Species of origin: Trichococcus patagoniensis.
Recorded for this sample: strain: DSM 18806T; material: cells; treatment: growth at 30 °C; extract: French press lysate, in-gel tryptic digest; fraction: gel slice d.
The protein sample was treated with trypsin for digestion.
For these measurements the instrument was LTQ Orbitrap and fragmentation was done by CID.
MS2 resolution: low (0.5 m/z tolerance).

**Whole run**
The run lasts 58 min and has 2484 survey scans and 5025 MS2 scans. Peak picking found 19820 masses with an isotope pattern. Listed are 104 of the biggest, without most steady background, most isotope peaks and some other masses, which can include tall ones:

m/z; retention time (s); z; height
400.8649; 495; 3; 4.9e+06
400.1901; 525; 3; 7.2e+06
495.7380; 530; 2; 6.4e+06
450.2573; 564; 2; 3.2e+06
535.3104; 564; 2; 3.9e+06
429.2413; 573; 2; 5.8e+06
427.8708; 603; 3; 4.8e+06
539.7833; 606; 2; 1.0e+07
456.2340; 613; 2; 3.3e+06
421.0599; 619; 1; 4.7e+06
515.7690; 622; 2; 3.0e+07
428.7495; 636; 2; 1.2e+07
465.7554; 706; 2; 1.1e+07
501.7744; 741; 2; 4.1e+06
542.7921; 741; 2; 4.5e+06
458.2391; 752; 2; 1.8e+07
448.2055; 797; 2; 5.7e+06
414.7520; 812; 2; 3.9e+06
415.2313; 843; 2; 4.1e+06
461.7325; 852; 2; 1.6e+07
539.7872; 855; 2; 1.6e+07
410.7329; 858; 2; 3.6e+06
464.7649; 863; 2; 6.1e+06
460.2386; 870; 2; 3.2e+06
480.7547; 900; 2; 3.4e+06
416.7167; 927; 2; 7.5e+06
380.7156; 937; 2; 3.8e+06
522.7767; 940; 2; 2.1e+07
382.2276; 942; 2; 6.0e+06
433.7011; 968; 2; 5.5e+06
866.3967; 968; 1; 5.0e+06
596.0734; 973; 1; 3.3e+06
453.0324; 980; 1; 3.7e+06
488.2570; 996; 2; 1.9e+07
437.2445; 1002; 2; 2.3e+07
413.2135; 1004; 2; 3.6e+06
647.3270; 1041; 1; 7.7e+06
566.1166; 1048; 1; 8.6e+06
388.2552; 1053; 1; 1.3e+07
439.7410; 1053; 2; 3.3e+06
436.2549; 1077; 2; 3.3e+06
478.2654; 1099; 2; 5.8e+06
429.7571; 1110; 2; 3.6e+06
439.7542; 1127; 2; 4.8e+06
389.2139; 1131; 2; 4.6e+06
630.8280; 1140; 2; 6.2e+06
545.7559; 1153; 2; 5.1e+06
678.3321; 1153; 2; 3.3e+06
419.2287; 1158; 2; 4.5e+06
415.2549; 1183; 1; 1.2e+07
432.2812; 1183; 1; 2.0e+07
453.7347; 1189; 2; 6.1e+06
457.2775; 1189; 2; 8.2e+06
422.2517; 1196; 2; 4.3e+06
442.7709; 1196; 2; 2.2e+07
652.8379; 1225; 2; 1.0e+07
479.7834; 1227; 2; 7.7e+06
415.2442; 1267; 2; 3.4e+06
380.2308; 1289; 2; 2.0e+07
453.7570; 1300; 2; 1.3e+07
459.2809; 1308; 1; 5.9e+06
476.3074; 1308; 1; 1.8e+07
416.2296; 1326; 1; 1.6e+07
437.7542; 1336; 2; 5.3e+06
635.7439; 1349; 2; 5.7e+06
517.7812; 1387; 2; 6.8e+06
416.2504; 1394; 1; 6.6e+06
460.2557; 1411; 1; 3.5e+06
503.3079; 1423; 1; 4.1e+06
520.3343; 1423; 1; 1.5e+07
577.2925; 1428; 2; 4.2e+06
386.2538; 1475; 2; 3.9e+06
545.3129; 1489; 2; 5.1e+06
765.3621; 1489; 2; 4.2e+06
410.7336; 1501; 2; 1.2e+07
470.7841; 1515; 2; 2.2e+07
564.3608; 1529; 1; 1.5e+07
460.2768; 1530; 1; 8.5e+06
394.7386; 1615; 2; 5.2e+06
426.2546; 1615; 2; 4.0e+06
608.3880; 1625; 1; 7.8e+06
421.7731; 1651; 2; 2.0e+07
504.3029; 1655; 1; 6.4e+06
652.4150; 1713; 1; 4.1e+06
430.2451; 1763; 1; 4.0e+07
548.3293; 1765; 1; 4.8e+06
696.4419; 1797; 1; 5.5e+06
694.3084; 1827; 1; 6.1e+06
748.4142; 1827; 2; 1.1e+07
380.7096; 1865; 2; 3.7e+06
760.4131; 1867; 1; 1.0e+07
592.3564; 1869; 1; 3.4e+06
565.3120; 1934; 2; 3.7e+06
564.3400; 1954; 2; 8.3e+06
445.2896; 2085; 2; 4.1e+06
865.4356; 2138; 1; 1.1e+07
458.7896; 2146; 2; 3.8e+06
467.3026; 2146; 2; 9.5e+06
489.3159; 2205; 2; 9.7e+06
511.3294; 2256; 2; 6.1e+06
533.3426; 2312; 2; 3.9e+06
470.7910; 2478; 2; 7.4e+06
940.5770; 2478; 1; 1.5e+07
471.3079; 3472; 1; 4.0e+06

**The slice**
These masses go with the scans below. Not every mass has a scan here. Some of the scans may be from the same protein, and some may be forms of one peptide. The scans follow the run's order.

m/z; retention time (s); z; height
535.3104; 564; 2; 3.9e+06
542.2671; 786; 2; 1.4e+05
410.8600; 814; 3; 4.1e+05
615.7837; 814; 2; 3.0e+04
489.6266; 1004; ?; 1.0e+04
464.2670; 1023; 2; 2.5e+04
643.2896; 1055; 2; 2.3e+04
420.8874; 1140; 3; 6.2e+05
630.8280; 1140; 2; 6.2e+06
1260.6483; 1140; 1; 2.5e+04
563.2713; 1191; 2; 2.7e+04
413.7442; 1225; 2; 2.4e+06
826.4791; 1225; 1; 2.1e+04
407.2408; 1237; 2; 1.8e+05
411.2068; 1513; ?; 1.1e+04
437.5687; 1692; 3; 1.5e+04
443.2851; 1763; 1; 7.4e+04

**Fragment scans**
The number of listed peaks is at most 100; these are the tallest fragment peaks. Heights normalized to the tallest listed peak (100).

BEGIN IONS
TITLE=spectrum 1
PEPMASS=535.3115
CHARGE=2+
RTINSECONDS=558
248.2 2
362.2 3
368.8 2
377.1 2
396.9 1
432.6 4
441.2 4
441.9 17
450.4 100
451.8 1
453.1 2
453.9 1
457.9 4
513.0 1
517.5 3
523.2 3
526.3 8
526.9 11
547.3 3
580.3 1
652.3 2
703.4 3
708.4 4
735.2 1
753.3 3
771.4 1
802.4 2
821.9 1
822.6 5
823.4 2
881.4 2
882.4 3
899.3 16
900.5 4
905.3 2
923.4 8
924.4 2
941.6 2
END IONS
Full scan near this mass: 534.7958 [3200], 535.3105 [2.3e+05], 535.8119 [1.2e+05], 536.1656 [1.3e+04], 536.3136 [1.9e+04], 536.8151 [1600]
Possible identities: {"GLPVRGQNTK": "99%"}
Annotation:
y3 362.2
y5 547.3
y6 703.4
y7 802.4
y8 899.3
y8(2+) 450.4
b5 523.2
b7 708.4
b8 822.6
b9 923.4
y8-18 881.4
y8-17 882.4
p-18(2+) 526.3
b8 iso1 823.4
y8 iso1 900.5
b9 iso1 924.4

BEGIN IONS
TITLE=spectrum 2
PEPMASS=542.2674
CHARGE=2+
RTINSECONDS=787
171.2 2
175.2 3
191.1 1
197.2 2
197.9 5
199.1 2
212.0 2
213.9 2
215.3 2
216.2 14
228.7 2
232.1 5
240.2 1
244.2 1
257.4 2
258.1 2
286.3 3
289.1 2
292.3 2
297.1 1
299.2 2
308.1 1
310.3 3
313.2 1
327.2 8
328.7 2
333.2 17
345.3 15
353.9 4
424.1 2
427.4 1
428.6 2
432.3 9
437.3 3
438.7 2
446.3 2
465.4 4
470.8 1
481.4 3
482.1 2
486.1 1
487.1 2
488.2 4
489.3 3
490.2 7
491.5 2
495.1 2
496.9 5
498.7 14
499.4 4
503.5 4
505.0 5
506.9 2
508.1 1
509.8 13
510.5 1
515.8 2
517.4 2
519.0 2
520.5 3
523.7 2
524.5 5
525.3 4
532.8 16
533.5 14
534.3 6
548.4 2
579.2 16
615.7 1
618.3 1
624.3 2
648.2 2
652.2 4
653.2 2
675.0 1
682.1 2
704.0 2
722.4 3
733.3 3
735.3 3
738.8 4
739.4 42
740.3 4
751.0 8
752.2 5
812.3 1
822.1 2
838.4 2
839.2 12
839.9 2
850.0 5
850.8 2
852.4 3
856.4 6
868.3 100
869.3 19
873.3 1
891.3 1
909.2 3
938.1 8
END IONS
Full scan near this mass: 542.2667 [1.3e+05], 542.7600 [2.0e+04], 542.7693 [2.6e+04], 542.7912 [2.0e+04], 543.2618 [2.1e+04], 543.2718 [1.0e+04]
Possible identities: {"SKEC(cam)FVTGR": "99%"}
Annotation:
y1 175.2
y2 232.1
y3 333.2
y4 432.3
y5 579.2
y6 739.4
y7 868.3
y8(2+) 498.7
b2 216.2
b3 345.3
b4 505.0
b5 652.2
b7 852.4
b8 909.2
b3-18 327.2
b4-18 487.1
b4-17 488.2
b6-18 733.3
p-18(2+) 533.5
b5 iso1 653.2
y6 iso1 740.3
y7 iso1 869.3

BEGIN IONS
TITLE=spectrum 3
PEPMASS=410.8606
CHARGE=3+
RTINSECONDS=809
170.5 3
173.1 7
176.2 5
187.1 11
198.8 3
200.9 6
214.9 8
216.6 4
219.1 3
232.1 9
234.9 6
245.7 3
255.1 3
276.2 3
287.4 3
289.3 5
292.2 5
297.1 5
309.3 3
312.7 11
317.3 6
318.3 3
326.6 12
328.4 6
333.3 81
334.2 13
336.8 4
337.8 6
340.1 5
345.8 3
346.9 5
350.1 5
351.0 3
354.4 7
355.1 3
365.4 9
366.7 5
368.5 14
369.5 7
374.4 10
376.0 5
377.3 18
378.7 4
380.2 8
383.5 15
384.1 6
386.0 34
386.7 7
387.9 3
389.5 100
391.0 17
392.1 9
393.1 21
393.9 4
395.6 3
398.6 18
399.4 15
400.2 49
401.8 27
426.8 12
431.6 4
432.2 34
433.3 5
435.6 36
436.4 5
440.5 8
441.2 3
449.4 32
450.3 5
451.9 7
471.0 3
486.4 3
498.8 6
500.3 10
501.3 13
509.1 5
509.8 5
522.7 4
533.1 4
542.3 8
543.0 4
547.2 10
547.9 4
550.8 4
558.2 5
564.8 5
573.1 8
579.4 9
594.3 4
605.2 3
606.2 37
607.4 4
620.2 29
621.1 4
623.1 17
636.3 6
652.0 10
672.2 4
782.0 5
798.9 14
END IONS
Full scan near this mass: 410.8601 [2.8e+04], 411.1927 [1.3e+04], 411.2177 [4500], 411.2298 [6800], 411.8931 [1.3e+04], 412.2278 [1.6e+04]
Compared with scan 2, this peptide measures about 147.04 Da heavier. Recurring here: scan 2's y2, y3, y4 and y5. Shifted by that mass: scan 2's b4 to 652.0 (b5 here).
Possible identities: {"M(ox)SKEC(cam)FVTGR": "98%"}
Annotation:
y2 232.1
y3 333.3
y4 432.2
y5 579.4
y9(2+) 542.3
b5 652.0
b5(2+) 326.6
b6(2+) 400.2
b7(2+) 449.4
b8(2+) 500.3
y4 iso1 433.3

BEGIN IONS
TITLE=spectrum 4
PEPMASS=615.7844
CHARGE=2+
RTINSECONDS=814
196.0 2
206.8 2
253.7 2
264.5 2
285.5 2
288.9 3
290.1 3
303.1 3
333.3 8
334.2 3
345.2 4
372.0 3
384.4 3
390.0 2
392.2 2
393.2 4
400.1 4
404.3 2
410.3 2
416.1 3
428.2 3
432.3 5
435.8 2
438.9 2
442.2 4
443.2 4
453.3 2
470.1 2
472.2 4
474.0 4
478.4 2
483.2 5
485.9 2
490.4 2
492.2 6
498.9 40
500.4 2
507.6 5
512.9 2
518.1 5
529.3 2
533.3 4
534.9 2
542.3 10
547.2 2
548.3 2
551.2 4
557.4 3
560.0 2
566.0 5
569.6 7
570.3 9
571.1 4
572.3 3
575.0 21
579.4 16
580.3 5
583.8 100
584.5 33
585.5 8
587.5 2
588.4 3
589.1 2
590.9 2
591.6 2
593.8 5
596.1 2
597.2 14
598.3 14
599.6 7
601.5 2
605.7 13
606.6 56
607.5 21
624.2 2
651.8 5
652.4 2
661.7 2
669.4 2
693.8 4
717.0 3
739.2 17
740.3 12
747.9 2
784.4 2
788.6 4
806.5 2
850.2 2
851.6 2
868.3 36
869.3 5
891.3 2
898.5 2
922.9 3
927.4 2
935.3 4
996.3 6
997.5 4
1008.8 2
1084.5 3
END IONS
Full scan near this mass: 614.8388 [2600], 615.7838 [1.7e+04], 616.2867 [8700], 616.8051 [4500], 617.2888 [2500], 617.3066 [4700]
Same neutral mass as scan 3, at another charge and at about the same time. The peaks in common include scan 3's y3, y4, y5 and y9(2+).
Possible identities: {"M(ox)SKEC(cam)FVTGR": "99%"}
Annotation:
y3 333.3
y4 432.3
y5 579.4
y6 739.2
y7 868.3
y8(2+) 498.9
y9(2+) 542.3
b4 492.2
b7 898.5
b3-18 345.2
p-18(2+) 606.6
y5 iso1 580.3
y7 iso1 869.3

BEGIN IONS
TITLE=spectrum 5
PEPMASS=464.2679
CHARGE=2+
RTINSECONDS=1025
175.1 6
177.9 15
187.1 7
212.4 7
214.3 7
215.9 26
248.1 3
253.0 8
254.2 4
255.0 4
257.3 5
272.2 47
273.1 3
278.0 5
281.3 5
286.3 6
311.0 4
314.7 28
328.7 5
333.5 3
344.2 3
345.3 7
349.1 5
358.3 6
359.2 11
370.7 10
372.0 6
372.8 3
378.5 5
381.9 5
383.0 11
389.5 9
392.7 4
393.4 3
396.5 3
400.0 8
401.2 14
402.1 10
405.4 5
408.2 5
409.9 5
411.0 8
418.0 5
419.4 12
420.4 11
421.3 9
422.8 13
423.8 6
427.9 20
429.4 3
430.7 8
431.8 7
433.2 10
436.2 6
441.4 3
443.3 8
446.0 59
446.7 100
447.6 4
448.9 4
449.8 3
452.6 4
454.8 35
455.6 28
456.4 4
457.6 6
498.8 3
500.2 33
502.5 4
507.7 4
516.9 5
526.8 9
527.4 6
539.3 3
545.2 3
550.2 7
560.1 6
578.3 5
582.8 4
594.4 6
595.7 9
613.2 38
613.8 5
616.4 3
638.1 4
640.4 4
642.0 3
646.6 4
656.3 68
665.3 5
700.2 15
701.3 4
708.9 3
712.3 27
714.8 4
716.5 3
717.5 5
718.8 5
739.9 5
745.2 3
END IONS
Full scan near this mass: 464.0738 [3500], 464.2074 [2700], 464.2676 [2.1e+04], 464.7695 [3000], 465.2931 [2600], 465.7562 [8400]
Possible identities: {"TNVIVEPR": "99%"}
Annotation:
y1 175.1
y2 272.2
y3 401.2
y4 500.2
y5 613.2
y6 712.3
b2 215.9
b6 656.3
y3-18 383.0
p-18(2+) 454.8

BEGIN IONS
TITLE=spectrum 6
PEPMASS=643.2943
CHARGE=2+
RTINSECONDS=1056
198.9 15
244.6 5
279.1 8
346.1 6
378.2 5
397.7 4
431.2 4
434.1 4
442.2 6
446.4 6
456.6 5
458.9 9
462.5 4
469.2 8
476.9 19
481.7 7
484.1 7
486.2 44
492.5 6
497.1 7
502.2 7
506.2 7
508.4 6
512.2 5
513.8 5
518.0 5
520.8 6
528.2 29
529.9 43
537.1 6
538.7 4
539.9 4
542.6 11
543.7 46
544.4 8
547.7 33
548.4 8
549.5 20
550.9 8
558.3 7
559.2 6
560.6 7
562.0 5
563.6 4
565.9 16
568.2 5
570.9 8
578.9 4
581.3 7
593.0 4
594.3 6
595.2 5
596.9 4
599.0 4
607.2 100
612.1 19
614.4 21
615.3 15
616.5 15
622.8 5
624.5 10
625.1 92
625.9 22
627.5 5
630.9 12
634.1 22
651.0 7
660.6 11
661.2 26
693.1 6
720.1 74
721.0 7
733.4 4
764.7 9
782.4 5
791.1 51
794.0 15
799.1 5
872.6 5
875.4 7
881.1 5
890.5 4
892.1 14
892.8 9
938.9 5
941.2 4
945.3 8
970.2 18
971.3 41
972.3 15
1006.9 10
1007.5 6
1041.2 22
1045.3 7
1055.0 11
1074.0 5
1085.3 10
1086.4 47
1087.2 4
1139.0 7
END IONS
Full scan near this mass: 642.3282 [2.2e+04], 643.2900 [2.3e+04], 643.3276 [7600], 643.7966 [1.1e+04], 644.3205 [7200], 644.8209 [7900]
Possible identities: {"ETYTALDNC(cam)AK": "99%"}
Annotation:
y5 607.2
y6 720.1
y7 791.1
y8 892.1
y9(2+) 528.2
b5 565.9
b7 794.0
b4-18 476.9
b6-18 661.2
p-18(2+) 634.1
y6 iso1 721.0

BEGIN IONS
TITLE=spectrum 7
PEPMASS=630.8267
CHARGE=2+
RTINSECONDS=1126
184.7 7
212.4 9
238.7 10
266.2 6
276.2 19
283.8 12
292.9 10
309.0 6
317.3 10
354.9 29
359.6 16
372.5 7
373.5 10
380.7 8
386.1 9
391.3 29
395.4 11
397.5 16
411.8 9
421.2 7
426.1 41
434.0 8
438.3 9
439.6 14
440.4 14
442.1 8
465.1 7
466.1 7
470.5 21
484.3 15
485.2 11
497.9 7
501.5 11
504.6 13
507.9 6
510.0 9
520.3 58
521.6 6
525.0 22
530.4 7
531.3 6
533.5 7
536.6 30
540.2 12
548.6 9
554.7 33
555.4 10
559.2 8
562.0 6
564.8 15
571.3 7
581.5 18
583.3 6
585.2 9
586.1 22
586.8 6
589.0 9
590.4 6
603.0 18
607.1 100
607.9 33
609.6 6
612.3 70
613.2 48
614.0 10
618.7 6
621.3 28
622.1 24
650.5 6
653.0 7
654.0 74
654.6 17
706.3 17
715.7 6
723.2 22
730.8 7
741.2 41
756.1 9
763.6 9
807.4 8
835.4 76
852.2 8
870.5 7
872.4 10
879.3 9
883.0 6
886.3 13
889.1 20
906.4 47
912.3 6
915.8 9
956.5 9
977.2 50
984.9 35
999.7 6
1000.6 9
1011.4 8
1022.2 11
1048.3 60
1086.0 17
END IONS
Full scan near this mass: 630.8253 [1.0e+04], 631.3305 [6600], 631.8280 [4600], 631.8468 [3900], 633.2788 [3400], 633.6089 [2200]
Possible identities: {"VLAAAEVSEDTR": "99%"}
Annotation:
y2 276.2
y4 520.3
y5 607.1
y6 706.3
y7 835.4
y8 906.4
y9 977.2
y10 1048.3
b3 283.8
b4 354.9
b5 426.1
b7 654.0
b8 741.2
y5-18 589.0
b3-18 266.2
b8-18 723.2
b9-18 852.2
y5 iso1 607.9

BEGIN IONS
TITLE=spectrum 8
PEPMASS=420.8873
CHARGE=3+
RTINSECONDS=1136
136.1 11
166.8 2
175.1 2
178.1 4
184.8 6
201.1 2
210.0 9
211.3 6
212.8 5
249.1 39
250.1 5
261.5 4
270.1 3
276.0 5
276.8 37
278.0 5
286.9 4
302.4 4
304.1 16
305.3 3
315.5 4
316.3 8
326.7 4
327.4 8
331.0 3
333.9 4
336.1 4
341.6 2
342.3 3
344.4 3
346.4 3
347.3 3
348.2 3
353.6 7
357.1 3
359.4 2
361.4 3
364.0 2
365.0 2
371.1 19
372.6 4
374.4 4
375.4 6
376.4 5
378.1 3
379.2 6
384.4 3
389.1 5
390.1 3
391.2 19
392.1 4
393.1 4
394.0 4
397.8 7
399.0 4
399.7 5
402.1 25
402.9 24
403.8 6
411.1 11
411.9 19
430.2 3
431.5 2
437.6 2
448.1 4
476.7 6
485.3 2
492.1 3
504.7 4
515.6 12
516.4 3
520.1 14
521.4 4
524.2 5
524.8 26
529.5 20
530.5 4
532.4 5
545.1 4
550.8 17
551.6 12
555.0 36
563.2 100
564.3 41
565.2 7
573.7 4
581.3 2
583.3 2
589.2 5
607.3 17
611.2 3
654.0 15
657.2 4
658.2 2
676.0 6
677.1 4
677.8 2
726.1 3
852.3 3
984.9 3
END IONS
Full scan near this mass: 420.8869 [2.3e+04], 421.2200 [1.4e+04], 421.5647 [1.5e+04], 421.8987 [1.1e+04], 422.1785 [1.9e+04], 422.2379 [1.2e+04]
Same neutral mass as scan 7, in a different charge state and at about the same time. Shared peaks include scan 7's b7, y2, y4 and y5.
Possible identities: {"VLAAAEVSEDTR": "99%"}
Annotation:
y1 175.1
y2 276.0
y3 391.2
y4 520.1
y5 607.3
y5(2+) 304.1
y10(2+) 524.8
b6 555.0
b7 654.0
b7(2+) 327.4
b8(2+) 371.1
y10-18(2+) 515.6
y3 iso1 392.1

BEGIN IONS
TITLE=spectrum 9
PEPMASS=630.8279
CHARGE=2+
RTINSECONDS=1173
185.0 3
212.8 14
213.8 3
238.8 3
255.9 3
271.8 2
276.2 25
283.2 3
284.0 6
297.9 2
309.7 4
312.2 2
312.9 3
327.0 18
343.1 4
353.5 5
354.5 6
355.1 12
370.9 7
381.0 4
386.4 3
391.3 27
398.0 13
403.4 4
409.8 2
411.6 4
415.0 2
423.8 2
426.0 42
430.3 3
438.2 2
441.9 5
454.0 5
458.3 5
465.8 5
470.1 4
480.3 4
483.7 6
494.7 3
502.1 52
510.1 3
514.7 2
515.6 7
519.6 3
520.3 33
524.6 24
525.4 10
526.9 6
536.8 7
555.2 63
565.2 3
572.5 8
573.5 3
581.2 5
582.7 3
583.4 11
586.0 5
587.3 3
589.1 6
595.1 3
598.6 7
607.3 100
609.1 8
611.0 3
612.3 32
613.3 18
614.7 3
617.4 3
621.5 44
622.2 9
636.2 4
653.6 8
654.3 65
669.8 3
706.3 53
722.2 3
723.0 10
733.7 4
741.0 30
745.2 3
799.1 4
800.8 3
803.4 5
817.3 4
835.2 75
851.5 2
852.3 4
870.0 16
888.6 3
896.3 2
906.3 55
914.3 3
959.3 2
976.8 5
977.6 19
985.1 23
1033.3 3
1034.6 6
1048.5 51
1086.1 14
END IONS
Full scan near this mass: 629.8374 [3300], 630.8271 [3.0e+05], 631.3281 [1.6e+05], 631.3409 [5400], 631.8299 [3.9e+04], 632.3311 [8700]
The same neutral mass as scan 8, in a different charge state. The peaks in common include scan 8's b6, b7, y2, y3, y4, y5 and y10(2+).
Possible identities: {"VLAAAEVSEDTR": "99%"}
Annotation:
y2 276.2
y3 391.3
y4 520.3
y5 607.3
y6 706.3
y7 835.2
y8 906.3
y9 977.6
y10 1048.5
y10(2+) 524.6
b2 212.8
b3 284.0
b4 355.1
b5 426.0
b6 555.2
b7 654.3
y5-18 589.1
y7-18 817.3
y9-18 959.3
b7-18 636.2
b9-18 852.3
a2 185.0
a4 327.0
a5 398.0
p-18(2+) 621.5

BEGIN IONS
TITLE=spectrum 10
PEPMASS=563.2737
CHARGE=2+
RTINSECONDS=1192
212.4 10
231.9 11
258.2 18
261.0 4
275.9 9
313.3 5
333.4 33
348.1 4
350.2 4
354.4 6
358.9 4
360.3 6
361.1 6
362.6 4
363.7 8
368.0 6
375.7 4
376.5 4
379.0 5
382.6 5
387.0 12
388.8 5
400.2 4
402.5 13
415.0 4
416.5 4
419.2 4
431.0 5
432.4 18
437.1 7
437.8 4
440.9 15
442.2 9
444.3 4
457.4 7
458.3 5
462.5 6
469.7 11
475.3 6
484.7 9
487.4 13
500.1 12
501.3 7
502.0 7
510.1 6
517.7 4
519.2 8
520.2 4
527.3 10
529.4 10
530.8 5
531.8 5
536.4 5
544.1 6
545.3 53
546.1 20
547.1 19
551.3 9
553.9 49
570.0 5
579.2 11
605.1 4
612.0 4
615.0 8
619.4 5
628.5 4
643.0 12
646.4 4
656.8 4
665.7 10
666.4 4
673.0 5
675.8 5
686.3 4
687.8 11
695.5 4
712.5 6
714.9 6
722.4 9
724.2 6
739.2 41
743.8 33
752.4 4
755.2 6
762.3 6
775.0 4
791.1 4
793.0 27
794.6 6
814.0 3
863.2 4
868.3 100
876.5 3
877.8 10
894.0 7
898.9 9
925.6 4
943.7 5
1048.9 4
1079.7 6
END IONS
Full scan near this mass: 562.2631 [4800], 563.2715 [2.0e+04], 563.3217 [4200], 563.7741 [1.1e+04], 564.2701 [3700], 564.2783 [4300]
Relative to scan 2, the neutral mass is about 42.01 Da heavier. Recurring here: scan 2's y2, y3, y5, y6 and y7. Shifted by that mass: scan 2's b2 to 258.2, b3 to 387.0.
Possible identities: {"(ac)-SKEC(cam)FVTGR": "95%", "SK(ac)EC(cam)FVTGR": "5%"}
These differ only in where the modification sits.
Annotation under the best match:
y2 231.9
y3 333.4
y5 579.2
y6 739.2
y7 868.3
b2 258.2
b3 387.0
b6 793.0
p-18(2+) 553.9

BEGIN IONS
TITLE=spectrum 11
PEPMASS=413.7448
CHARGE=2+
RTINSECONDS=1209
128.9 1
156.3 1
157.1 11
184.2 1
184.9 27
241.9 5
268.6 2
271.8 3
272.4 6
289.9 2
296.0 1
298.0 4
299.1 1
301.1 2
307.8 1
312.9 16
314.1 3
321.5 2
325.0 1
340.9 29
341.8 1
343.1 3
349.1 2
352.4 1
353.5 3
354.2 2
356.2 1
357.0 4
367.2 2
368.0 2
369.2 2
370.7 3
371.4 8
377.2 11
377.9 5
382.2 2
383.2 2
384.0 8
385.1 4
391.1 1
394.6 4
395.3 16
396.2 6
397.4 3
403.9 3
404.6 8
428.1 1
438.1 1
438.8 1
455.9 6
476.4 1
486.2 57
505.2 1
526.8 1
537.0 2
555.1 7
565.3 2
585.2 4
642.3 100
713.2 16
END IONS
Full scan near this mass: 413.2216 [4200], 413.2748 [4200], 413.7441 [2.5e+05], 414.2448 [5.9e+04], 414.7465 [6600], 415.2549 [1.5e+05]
Possible identities: {"IAGVDVPR": "99%"}
Annotation:
y4 486.2
y5 585.2
y6 642.3
y7 713.2
y7(2+) 357.0
b2 184.9
b3 241.9
b4 340.9
b5 455.9
b6 555.1
b6-18 537.0
a2 157.1
p-18(2+) 404.6

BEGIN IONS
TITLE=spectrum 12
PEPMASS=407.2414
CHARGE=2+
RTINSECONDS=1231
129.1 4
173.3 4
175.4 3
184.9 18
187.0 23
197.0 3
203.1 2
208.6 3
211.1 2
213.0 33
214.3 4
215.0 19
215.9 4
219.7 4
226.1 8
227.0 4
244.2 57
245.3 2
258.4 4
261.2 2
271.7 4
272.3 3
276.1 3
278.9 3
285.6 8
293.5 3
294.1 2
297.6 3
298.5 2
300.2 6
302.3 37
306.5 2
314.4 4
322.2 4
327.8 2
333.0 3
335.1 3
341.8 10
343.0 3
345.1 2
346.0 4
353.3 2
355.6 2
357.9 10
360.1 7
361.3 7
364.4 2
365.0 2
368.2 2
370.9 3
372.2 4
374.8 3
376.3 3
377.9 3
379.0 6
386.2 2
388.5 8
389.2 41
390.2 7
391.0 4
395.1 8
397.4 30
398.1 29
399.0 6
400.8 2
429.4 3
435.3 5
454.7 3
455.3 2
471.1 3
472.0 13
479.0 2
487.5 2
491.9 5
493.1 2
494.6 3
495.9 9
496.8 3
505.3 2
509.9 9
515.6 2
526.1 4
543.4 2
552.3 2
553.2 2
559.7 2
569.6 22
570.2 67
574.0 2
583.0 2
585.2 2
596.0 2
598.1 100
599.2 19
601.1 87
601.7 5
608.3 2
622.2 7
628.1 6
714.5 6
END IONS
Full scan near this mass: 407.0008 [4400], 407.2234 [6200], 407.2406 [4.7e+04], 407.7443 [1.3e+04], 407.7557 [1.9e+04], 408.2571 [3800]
Possible identities: {"VLEIDPK": "95%"}
Annotation:
y2 244.2
y4 472.0
y5 601.1
y6(2+) 357.9
b2 213.0
b3 341.8
b5 570.2
a2 184.9
p-18(2+) 398.1

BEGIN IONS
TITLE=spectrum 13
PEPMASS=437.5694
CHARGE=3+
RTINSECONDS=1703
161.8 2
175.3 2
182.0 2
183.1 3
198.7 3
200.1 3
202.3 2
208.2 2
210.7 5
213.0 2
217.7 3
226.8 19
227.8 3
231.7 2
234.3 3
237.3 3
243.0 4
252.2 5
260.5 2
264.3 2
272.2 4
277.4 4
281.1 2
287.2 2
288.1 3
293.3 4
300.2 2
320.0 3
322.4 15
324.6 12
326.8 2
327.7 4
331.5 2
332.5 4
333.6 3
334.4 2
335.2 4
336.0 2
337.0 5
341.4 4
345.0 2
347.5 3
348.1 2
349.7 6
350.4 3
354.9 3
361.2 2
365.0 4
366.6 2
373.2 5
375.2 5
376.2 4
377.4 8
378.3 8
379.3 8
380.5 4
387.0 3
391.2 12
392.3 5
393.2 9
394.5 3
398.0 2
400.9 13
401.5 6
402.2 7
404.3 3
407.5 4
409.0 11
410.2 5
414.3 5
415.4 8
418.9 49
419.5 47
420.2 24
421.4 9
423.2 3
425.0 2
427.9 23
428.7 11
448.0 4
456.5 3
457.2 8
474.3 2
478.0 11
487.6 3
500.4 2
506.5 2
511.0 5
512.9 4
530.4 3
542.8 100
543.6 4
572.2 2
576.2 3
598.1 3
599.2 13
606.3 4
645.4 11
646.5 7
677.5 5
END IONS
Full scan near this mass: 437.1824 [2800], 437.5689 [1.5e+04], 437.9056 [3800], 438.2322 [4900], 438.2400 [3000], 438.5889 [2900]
Possible identities: {"LIEIGSYRGM(ox)R": "99%"}
Annotation:
y1 175.3
y2 322.4
y3 379.3
y6(2+) 393.2
y9(2+) 542.8

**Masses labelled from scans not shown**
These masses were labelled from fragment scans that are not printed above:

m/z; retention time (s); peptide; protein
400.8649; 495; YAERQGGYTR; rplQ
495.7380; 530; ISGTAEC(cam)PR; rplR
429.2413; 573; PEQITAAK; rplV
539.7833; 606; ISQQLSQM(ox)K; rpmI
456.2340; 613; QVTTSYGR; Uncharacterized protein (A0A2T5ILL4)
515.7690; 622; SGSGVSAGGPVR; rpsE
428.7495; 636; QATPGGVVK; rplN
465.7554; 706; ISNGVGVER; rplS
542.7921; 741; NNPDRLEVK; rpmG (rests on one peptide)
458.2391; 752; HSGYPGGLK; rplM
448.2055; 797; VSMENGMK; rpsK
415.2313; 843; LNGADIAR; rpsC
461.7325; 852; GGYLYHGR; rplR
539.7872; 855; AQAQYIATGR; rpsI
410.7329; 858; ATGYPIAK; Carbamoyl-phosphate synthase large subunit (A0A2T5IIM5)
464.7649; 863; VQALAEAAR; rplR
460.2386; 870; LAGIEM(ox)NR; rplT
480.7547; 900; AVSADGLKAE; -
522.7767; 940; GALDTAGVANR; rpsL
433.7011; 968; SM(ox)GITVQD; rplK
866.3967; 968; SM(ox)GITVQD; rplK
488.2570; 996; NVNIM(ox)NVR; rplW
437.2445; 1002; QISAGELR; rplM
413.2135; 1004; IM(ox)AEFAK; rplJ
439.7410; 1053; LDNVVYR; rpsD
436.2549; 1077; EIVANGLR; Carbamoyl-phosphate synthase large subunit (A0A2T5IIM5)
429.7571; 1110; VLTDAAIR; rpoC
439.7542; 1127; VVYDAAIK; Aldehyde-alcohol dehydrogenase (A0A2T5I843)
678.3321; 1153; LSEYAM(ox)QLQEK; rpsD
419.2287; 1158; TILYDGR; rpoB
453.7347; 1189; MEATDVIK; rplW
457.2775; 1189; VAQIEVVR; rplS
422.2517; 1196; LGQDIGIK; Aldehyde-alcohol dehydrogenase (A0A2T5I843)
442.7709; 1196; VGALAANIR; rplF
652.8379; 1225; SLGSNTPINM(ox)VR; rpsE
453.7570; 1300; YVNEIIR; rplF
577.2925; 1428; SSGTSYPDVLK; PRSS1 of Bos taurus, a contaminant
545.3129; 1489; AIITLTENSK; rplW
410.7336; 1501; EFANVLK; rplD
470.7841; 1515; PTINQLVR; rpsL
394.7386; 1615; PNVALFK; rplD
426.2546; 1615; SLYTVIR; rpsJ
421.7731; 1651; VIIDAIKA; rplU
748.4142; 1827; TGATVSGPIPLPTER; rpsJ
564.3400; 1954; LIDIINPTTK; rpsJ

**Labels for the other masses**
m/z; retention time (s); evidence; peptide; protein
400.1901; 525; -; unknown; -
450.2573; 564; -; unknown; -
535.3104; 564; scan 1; GLPVRGQNTK; rpsM
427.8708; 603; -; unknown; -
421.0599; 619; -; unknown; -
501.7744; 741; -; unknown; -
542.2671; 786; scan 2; SKEC(cam)FVTGR; rpmB
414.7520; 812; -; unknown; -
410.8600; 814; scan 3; M(ox)SKEC(cam)FVTGR; rpmB
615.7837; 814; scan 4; M(ox)SKEC(cam)FVTGR; rpmB
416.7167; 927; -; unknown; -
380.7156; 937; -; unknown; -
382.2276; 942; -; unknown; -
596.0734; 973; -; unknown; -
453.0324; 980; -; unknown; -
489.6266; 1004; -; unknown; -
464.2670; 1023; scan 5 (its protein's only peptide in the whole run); TNVIVEPR; valS (rests on one peptide)
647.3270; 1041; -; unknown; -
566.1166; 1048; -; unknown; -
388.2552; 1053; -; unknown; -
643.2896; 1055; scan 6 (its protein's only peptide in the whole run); ETYTALDNC(cam)AK; 5-bromo-4-chloroindolyl phosphate hydrolysis protein (A0A2T5IR59) (rests on one peptide)
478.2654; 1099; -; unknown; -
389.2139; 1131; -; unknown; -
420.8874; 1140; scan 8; VLAAAEVSEDTR; rpsM
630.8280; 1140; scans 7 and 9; VLAAAEVSEDTR; rpsM
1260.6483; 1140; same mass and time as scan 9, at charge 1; VLAAAEVSEDTR; rpsM
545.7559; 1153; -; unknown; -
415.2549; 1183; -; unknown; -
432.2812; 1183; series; likely a PEG-type polymer or detergent, in a series 44.026 Da apart in neutral mass; -
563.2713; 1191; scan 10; (ac)-SKEC(cam)FVTGR (site uncertain); rpmB
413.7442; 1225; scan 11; IAGVDVPR; rpsM
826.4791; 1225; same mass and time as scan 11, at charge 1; IAGVDVPR; rpsM
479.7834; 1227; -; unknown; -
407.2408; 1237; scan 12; VLEIDPK; UPF0316 protein C8U37_1304 (A0A2T5I8W7)
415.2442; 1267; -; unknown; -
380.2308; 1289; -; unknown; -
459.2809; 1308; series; likely a PEG-type polymer or detergent, in a series 44.026 Da apart in neutral mass; -
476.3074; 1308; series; likely a PEG-type polymer or detergent, in a series 44.026 Da apart in neutral mass; -
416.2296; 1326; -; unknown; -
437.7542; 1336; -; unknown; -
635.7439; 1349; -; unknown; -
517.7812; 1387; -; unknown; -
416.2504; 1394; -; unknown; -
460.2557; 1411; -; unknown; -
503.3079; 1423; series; likely a PEG-type polymer or detergent, in a series 44.026 Da apart in neutral mass; -
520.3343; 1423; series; likely a PEG-type polymer or detergent, in a series 44.026 Da apart in neutral mass; -
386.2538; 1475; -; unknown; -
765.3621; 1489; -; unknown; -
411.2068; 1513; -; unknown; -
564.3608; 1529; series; likely a PEG-type polymer or detergent, in a series 44.026 Da apart in neutral mass; -
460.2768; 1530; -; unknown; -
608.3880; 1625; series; likely a PEG-type polymer or detergent, in a series 44.026 Da apart in neutral mass; -
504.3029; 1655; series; likely a PEG-type polymer or detergent, in a series 44.026 Da apart in neutral mass; -
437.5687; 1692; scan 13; LIEIGSYRGM(ox)R; rpsM
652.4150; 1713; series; likely a PEG-type polymer or detergent, in a series 44.026 Da apart in neutral mass; -
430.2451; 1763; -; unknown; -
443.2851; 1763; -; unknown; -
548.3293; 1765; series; likely a PEG-type polymer or detergent, in a series 44.026 Da apart in neutral mass; -
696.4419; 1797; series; likely a PEG-type polymer or detergent, in a series 44.026 Da apart in neutral mass; -
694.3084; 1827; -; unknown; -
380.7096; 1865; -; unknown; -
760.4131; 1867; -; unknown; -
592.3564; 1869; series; likely a PEG-type polymer or detergent, in a series 44.026 Da apart in neutral mass; -
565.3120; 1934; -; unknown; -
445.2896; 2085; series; likely a PEG-type polymer or detergent, in a series 44.026 Da apart in neutral mass; -
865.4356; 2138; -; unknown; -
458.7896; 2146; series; likely a PEG-type polymer or detergent, in a series 44.026 Da apart in neutral mass; -
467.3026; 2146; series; likely a PEG-type polymer or detergent, in a series 44.026 Da apart in neutral mass; -
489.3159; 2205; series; likely a PEG-type polymer or detergent, in a series 44.026 Da apart in neutral mass; -
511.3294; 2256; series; likely a PEG-type polymer or detergent, in a series 44.026 Da apart in neutral mass; -
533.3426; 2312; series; likely a PEG-type polymer or detergent, in a series 44.026 Da apart in neutral mass; -
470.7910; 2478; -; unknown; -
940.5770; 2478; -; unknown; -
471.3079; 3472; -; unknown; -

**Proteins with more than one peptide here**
- Scans 1, 7, 8, 9, 11 and 13: 4 peptides of Small ribosomal subunit protein uS13 (rpsM, A0A2T5IP93). These scans cover residues 4-11, 33-44, 80-90 and 94-103 of its 121 residues.
- Scans 2, 3, 4 and 10: 2 peptides of Large ribosomal subunit protein bL28 (rpmB, A0A2T5IAH3). These scans cover residues 1-10 of its 62 residues.